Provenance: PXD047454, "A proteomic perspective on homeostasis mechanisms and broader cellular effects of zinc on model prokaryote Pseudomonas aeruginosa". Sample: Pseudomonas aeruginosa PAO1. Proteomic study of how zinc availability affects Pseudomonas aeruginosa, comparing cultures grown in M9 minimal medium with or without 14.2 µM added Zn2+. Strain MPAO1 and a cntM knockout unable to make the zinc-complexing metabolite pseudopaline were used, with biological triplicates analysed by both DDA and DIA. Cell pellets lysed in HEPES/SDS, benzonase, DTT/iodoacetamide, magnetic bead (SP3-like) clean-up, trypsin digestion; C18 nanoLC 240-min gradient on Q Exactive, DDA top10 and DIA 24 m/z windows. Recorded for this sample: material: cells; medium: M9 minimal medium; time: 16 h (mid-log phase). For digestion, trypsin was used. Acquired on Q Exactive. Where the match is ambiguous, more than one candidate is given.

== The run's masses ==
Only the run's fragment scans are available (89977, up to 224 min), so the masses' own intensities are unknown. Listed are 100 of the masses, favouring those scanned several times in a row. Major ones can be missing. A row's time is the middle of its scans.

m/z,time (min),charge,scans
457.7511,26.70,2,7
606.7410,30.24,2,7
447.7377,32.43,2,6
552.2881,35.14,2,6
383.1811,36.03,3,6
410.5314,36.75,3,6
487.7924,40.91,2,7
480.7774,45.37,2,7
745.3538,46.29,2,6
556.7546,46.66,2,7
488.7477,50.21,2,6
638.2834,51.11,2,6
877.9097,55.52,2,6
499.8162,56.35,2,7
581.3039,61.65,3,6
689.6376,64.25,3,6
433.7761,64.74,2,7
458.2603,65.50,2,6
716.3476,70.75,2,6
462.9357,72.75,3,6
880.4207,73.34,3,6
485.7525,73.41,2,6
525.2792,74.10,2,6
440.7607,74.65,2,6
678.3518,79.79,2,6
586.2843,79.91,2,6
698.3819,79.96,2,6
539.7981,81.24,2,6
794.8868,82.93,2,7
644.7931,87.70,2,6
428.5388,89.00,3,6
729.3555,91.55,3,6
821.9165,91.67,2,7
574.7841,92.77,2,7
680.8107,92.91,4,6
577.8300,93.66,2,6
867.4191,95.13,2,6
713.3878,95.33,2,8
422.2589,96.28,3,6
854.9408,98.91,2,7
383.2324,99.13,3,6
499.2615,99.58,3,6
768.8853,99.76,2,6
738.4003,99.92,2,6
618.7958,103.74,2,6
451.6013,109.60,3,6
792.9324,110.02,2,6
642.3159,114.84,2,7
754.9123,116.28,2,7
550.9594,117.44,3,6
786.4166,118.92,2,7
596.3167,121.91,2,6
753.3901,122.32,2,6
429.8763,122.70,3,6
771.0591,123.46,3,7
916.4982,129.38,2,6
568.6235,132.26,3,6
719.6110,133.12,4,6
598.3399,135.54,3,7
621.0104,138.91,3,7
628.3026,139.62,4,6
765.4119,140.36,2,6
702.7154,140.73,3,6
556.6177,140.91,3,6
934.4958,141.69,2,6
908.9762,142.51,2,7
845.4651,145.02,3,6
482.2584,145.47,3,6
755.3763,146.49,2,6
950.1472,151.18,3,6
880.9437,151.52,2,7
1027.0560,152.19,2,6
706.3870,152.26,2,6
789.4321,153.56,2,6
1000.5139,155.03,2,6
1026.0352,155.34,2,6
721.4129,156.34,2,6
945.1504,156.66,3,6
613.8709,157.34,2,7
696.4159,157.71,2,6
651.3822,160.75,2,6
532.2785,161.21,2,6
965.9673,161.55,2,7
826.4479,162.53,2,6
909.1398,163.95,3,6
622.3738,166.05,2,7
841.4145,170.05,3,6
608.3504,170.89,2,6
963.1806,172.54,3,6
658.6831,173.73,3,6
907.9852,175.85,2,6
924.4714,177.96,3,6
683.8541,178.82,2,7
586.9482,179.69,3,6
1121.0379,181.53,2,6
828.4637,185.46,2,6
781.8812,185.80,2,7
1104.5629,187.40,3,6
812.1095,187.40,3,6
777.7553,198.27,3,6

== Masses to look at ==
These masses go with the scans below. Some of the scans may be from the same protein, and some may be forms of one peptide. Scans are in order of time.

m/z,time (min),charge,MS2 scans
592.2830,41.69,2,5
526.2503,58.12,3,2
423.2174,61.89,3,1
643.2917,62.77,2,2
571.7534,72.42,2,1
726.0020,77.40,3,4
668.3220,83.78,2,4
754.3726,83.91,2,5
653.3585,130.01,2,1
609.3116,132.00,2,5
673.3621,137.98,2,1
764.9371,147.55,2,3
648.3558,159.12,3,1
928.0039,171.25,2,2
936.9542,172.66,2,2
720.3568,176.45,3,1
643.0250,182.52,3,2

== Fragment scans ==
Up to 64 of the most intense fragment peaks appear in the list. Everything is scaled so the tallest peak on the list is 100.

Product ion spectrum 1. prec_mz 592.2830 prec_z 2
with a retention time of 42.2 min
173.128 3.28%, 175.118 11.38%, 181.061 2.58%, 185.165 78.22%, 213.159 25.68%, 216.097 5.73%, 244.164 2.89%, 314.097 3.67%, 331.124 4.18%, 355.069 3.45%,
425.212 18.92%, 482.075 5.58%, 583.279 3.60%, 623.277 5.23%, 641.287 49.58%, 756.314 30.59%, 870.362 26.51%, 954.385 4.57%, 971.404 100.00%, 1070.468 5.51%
Fragment assignments:
175.118,y1
425.212,y3
641.287,y5
756.314,y6
870.362,y7
971.404,y8
1070.468,y9
213.159,b2
623.277,y5-H2O
954.385,y8-NH3
185.165,a2
583.279,precursor-H2O++
216.097,TN internal
331.124,TND internal
Putative IDs:
1) LVTNDSESYR - 0.99

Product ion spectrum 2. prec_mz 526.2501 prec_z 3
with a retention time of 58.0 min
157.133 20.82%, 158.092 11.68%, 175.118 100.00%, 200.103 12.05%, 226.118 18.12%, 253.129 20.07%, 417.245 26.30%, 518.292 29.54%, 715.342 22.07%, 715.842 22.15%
Fragment assignments:
175.118,y1
417.245,y3
518.292,y4
715.342,b6
158.092,y1-NH3
200.103,QA internal
226.118,PQ internal
Putative IDs:
1) FDRPQANDDTLER - 0.90

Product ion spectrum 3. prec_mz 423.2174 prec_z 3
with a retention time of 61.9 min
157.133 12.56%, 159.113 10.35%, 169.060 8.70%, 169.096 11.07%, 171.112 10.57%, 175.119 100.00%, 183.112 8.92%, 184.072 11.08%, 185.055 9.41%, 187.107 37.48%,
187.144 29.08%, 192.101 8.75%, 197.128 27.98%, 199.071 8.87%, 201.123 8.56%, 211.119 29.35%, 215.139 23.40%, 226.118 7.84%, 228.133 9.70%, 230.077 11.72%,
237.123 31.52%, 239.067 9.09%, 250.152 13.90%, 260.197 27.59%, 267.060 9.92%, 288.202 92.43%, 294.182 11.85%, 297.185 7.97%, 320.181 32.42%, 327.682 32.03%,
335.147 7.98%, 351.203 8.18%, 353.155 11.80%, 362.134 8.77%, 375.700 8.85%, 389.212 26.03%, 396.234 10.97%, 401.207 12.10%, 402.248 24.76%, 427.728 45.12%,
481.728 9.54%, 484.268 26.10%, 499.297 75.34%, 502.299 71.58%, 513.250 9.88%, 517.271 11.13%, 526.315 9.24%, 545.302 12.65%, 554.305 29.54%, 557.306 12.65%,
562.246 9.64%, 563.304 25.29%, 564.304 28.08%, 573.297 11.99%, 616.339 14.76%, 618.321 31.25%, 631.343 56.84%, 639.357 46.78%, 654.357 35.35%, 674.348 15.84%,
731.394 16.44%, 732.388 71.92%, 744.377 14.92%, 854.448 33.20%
Fragment assignments:
175.119,y1
389.212,y3
502.299,y4
639.357,y5
320.181,y5++
854.448,y7
427.728,y7++
484.268,y8++
230.077,b2
375.700,y6-NH3++
335.147,SQH-H2O internal
353.155,SQH internal
Putative IDs:
1) NDAISQHLVDR - 0.99

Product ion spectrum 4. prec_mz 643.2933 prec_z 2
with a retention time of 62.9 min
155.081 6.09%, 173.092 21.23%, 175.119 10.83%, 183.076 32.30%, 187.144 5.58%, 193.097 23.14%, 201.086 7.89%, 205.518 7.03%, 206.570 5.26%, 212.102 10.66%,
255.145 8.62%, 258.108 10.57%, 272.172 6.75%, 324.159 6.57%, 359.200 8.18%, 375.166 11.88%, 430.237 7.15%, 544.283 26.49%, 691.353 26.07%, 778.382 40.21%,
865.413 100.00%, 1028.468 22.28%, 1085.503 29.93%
Fragment assignments:
175.119,y1
272.172,y2
359.200,y3
430.237,y4
544.283,y5
691.353,y6
778.382,y7
865.413,y8
1028.468,y9
1085.503,y10
201.086,b2
258.108,b3
255.145,y2-NH3
183.076,b2-H2O
173.092,a2
Putative IDs:
1) EAGYSSFNASPR - 0.99

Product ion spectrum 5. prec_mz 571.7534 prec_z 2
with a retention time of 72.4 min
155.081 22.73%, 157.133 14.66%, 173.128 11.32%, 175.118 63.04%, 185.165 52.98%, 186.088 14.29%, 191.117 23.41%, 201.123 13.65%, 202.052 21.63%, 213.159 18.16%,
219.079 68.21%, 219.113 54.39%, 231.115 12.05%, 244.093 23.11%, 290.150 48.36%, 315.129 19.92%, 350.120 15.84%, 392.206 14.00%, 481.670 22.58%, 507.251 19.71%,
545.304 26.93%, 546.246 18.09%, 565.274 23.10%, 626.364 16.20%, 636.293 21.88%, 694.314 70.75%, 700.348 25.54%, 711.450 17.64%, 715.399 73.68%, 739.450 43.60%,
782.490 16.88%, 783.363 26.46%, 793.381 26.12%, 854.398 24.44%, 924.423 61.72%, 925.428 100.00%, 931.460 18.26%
Fragment assignments:
175.118,y1
565.274,y5
694.314,y6
793.381,y7
924.423,y8
219.079,b2
350.120,b3
155.081,b2-CH4SO
Putative IDs:
1) AM(ox)MVEAGFDR - 0.99

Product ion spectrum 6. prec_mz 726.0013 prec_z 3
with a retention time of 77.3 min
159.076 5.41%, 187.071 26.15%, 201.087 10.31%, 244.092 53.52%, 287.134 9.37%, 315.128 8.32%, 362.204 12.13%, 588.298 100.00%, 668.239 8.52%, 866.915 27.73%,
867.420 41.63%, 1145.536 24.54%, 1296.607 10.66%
Fragment assignments:
362.204,y3
588.298,y5
1296.607,y11
866.915,y15++
244.092,b3
315.128,b4
287.134,a4
159.076,AD-CO internal
187.071,AD internal
201.087,AE internal
867.420,y15++ iso1
Putative IDs:
1) GADAEPTTHFGYQNVPESQK - 0.90

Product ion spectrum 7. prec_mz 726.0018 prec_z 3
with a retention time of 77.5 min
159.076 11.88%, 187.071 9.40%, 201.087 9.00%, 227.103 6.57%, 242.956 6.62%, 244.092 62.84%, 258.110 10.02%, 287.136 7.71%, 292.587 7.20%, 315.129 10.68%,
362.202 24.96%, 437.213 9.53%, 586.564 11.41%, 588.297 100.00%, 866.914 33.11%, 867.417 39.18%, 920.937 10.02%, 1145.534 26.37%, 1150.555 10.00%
The same precursor as scan 6 and at about the same time. Recurring here: that scan's b3, b4, y3, y5 and y15++.
Fragment assignments:
362.202,y3
588.297,y5
866.914,y15++
244.092,b3
315.129,b4
287.136,a4
159.076,AD-CO internal
187.071,AD internal
201.087,AE internal
227.103,EP internal
258.110,ADA internal
437.213,PTTH internal
867.417,y15++ iso1
Putative IDs:
1) GADAEPTTHFGYQNVPESQK - 0.90

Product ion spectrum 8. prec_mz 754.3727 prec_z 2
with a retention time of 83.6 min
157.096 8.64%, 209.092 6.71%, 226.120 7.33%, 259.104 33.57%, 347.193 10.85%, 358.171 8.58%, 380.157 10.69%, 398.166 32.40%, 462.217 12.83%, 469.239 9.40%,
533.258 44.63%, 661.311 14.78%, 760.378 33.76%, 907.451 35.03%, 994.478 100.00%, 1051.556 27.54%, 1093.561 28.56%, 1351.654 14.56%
Fragment assignments:
347.193,y3
462.217,y4
533.258,y5
661.311,y6
760.378,y7
907.451,y8
994.478,y9
1093.561,y10
1351.654,y13
157.096,b2
226.120,b3-H2O
398.166,b5-NH3
259.104,SGN internal
358.171,VSGN internal
Putative IDs:
1) GVSGNVSFVQADAEK - 0.99

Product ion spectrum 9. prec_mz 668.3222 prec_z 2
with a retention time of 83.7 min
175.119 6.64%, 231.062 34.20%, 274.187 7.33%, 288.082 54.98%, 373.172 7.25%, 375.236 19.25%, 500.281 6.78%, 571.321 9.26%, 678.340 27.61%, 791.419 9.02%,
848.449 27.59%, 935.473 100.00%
Fragment assignments:
175.119,y1
274.187,y2
375.236,y3
678.340,y6
791.419,y7
848.449,y8
935.473,y9
231.062,b2
288.082,b3
373.172,DGIS internal
Putative IDs:
1) DDGISGISTDTVR - 0.99

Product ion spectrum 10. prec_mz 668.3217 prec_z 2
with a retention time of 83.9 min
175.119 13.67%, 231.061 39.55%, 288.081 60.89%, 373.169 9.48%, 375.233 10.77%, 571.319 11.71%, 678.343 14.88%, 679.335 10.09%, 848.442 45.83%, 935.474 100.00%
The same precursor as scan 9 and at about the same time. Shared peaks include scan 9's b2, b3, y1, y3, y6, y8 and y9.
Fragment assignments:
175.119,y1
375.233,y3
678.343,y6
848.442,y8
935.474,y9
231.061,b2
288.081,b3
373.169,DGIS internal
Putative IDs:
1) DDGISGISTDTVR - 0.99

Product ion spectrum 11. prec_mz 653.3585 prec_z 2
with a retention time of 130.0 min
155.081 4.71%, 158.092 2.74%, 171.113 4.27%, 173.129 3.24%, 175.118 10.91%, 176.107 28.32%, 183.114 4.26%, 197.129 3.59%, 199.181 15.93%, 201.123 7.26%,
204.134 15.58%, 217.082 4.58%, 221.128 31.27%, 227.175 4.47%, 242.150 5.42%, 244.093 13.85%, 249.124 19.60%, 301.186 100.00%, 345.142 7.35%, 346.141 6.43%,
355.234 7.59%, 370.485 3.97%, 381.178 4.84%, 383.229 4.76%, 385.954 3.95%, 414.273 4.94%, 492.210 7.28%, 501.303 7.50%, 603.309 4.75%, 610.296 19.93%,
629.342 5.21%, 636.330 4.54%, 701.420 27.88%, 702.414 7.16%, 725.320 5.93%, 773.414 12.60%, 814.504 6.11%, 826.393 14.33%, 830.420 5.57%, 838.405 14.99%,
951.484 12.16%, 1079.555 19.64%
Fragment assignments:
204.134,y2
301.186,y3
414.273,y4
501.303,y5
701.420,y7
814.504,y8
249.124,b2
492.210,b4
346.141,b3-H2O
221.128,a2
155.081,PG internal
173.129,IS-CO internal
183.114,IS-H2O internal
201.123,IS internal
217.082,TD internal
242.150,QI internal
244.093,DQ internal
345.142,TDQ internal
Putative IDs:
1) FTDQISISLPGK - 0.90

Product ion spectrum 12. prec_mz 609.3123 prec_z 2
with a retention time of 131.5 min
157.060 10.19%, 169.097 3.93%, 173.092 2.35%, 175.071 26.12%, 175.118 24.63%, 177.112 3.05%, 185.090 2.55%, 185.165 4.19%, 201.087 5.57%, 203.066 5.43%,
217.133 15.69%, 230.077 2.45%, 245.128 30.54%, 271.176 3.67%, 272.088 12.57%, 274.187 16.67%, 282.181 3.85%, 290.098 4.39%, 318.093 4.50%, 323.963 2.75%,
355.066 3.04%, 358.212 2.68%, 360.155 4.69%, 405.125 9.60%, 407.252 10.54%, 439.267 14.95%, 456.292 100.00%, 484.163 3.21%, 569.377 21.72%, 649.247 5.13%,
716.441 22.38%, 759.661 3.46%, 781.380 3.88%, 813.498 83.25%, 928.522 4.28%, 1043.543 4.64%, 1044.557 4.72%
Fragment assignments:
175.118,y1
456.292,y4
569.377,y5
716.441,y6
813.498,y7
407.252,y7++
928.522,y8
1043.543,y9
175.071,b2
290.098,b3
405.125,b4
649.247,b6
271.176,y2-NH3
439.267,y4-NH3
157.060,b2-H2O
272.088,b3-H2O
484.163,b5-H2O
169.097,PA internal
203.066,SD internal
217.133,PF-CO internal
245.128,PF internal
282.181,IPA internal
318.093,SDD internal
358.212,PFI internal
360.155,DPF internal
Putative IDs:
1) SSDDPFIPALR - 0.99

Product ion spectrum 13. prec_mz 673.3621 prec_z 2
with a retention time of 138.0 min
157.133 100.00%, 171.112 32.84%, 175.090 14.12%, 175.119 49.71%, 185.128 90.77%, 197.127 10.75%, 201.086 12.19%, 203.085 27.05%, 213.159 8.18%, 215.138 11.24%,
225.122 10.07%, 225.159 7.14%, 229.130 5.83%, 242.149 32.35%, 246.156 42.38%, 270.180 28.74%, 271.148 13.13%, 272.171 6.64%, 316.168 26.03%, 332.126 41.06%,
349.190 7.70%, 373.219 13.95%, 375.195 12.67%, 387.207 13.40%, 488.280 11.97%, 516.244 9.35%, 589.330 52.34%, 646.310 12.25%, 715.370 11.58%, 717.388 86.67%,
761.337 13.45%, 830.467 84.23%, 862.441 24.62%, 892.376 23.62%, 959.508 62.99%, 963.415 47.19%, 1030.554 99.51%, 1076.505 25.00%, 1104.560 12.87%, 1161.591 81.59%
Fragment assignments:
175.119,y1
246.156,y2
375.195,y3
488.280,y4
589.330,y5
717.388,y6
830.467,y7
959.508,y8
1030.554,y9
1161.591,y10
185.128,b2
316.168,b3
387.207,b4
516.244,b5
229.130,y2-NH3
157.133,a2
175.090,MA-CO internal
197.127,TL-H2O internal
201.086,AE internal
203.085,MA internal
215.138,TL internal
242.149,IQ internal
332.126,MAE internal
Putative IDs:
1) AIMAEIQTLEAR - 0.99
Probably mixed in: GLVLAMDELNDR, 2+, precursor 673.34. Ions: b2 171.112, b3 270.180, y5 646.310, y6 761.337, y7 892.376, y8 963.415, y9 1076.505

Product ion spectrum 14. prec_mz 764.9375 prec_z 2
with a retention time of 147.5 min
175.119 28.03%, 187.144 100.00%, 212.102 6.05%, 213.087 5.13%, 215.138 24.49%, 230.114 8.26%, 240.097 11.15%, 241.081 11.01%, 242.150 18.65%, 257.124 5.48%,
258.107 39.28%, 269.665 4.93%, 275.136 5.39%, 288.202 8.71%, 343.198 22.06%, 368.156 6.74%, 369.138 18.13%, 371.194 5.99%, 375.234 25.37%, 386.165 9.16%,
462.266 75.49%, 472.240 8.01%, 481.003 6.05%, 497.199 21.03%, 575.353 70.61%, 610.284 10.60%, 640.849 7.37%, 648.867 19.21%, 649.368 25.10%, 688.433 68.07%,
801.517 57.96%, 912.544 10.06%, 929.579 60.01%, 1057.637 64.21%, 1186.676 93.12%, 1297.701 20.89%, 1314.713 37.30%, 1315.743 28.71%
Fragment assignments:
175.119,y1
288.202,y2
375.234,y3
462.266,y4
575.353,y5
688.433,y6
801.517,y7
929.579,y8
1057.637,y9
1186.676,y10
215.138,b2
343.198,b3
472.240,b4
912.544,y8-NH3
1297.701,y11-NH3
648.867,y11-H2O++
187.144,a2
230.114,QE-CO internal
240.097,QE-H2O internal
242.150,LQ internal
257.124,QQ internal
258.107,QE internal
368.156,QEQ-H2O internal
371.194,LQE internal
386.165,QEQ internal
649.368,y11-H2O++ iso1
Putative IDs:
1) TLQEQQLLLSSLR - 0.99

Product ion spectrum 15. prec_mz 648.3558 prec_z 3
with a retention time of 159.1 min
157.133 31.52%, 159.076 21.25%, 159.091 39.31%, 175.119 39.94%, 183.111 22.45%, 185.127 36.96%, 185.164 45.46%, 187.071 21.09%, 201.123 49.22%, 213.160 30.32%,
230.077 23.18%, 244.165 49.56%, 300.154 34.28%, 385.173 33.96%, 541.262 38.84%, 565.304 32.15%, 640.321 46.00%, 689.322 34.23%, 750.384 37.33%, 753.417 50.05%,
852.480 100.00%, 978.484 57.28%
Fragment assignments:
565.304,y5
978.484,y9
213.160,b2
753.417,b8
852.480,b9
185.164,a2
300.154,LAD internal
385.173,PTGE internal
Putative IDs:
1) LVGPTGEVVLADINASM(ox)LK - 0.90

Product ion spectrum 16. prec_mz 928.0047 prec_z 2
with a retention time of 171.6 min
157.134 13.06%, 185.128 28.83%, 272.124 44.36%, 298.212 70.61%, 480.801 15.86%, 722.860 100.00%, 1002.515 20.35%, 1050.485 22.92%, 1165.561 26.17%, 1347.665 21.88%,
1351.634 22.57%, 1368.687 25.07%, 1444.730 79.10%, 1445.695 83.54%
Fragment assignments:
1050.485,y10
1347.665,y13
1444.730,y14
722.860,y14++
185.128,b2
298.212,b3
157.134,a2
Putative IDs:
1) IAILPPSLSDVAGFNQGR - 0.90

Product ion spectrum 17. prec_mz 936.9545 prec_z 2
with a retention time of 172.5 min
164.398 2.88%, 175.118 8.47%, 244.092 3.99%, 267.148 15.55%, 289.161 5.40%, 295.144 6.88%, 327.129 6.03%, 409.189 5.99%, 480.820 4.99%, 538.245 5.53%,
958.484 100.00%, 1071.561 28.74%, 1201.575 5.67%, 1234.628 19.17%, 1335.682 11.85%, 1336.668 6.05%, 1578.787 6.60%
Fragment assignments:
175.118,y1
958.484,y8
1071.561,y9
1234.628,y10
1335.682,y11
1578.787,y13
295.144,b2
409.189,b3
267.148,a2
244.092,NE internal
Putative IDs:
1) FFNETYLPSLDEELR - 0.99

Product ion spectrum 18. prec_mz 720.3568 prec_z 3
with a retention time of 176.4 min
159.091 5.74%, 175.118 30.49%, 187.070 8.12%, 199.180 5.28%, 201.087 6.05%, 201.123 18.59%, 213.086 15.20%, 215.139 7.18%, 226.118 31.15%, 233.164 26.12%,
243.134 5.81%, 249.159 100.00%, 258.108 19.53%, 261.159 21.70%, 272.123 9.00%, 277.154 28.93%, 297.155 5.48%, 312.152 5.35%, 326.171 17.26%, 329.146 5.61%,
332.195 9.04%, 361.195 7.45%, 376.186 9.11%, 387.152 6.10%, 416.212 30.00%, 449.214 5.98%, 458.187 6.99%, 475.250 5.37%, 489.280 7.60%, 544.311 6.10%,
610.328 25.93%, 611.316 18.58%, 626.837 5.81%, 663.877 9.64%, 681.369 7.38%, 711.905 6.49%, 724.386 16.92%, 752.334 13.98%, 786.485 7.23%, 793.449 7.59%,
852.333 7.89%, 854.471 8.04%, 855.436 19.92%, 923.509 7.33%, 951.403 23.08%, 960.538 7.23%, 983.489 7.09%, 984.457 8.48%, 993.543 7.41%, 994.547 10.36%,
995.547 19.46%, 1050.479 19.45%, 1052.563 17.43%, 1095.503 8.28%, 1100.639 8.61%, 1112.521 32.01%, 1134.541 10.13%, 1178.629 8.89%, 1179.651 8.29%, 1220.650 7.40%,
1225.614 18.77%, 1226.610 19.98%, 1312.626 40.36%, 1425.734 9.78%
Fragment assignments:
175.118,y1
724.386,y6
855.436,y7
984.457,y8
1112.521,y9
1225.614,y10
1312.626,y11
1425.734,y12
277.154,b2
1095.503,y9-NH3
249.159,a2
258.108,ADA internal
272.123,AAE internal
329.146,ADAA internal
387.152,DAAE internal
1226.610,y10 iso1
Putative IDs:
1) YIADAAEISIQEMLNNAHR - 0.99

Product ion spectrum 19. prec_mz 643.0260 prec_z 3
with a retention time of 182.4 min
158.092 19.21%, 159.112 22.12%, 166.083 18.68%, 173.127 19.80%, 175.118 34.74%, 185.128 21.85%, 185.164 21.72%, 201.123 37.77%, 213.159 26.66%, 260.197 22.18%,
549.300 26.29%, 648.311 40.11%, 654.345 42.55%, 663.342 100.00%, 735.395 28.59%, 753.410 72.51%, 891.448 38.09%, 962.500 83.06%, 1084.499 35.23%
Relative to scan 15, this peptide measures about 15.99 Da lighter. Shared peaks include that scan's b2 and b8. Shifted by that mass: that scan's y9 to 962.500.
Fragment assignments:
260.197,y2
549.300,y5
663.342,y6
891.448,y8
962.500,y9
213.159,b2
654.345,b7
753.410,b8
735.395,b8-H2O
185.164,a2
185.128,LA internal
Putative IDs:
1) LVGPTGEVVLADINASMLK - 0.90

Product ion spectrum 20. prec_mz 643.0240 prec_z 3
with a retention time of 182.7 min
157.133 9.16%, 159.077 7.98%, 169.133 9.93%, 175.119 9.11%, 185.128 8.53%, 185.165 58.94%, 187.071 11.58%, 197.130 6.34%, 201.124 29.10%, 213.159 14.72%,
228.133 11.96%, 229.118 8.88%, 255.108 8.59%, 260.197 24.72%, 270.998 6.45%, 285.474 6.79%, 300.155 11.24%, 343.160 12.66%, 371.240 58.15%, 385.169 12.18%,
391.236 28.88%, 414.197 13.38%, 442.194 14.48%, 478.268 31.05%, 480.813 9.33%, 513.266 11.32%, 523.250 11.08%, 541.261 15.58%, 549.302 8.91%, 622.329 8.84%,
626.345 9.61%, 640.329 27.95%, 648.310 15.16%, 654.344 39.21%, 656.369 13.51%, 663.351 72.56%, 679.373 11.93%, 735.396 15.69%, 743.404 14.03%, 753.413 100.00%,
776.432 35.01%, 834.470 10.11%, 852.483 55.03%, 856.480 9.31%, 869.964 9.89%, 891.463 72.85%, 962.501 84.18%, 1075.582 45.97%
Same precursor as scan 19 and at about the same time. Recurring here: that scan's b2, b7, b8, y2, y5, y6, y8 and y9.
Fragment assignments:
260.197,y2
391.236,y3
478.268,y4
549.302,y5
663.351,y6
776.432,y7
891.463,y8
962.501,y9
1075.582,y10
213.159,b2
654.344,b7
753.413,b8
852.483,b9
735.396,b8-H2O
834.470,b9-H2O
185.165,a2
626.345,a7
157.133,LA-CO internal
159.077,TG internal
185.128,LA internal
187.071,GE internal
201.124,EV-CO internal
228.133,IN internal
229.118,EV internal
300.155,LAD internal
343.160,DIN internal
385.169,PTGE internal
414.197,ADIN internal
Putative IDs:
1) LVGPTGEVVLADINASMLK - 0.99

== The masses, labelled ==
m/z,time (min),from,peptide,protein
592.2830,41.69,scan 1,LVTNDSESYR,ubiE
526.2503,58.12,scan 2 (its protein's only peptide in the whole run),FDRPQANDDTLER,Endonuclease/exonuclease/phosphatase domain-containing protein (Q9HX58) (rests on one peptide)
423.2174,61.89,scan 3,NDAISQHLVDR,Solute-binding protein family 3/N-terminal domain-containing protein (Q9HU45)
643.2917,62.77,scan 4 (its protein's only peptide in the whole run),EAGYSSFNASPR,chpB (rests on one peptide)
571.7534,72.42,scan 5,AM(ox)MVEAGFDR,ubiE
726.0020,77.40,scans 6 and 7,GADAEPTTHFGYQNVPESQK,ubiE
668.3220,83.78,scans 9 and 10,DDGISGISTDTVR,Solute-binding protein family 3/N-terminal domain-containing protein (Q9HU45)
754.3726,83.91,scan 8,GVSGNVSFVQADAEK,ubiE
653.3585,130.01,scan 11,FTDQISISLPGK,wzz
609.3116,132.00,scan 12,SSDDPFIPALR,wzz
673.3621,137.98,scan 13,AIMAEIQTLEAR,wzz
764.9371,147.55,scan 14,TLQEQQLLLSSLR,wzz
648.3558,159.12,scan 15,LVGPTGEVVLADINASM(ox)LK,ubiE
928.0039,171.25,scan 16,IAILPPSLSDVAGFNQGR,wzz
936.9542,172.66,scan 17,FFNETYLPSLDEELR,wzz
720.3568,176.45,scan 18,YIADAAEISIQEMLNNAHR,wzz
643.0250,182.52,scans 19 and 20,LVGPTGEVVLADINASMLK,ubiE

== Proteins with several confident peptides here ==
- Scans 1, 5, 6, 7, 8, 15, 19 and 20: 5 peptides of Ubiquinone/menaquinone biosynthesis C-methyltransferase UbiE (ubiE, Q9HUC0). These scans cover residues 7-26, 89-107, 117-131, 202-211 and 228-237 of its 256 residues.
- Scans 3, 9 and 10: 2 peptides of Solute-binding protein family 3/N-terminal domain-containing protein (PA5139, Q9HU45). These scans cover residues 50-62 and 147-157 of its 248 residues.
- Scans 11, 12, 13, 14, 16, 17 and 18: 7 peptides of O-antigen chain length regulator (wzz, G3XCY2). These scans cover residues 57-74, 105-119, 130-141, 166-184 and 257-292 of its 348 residues.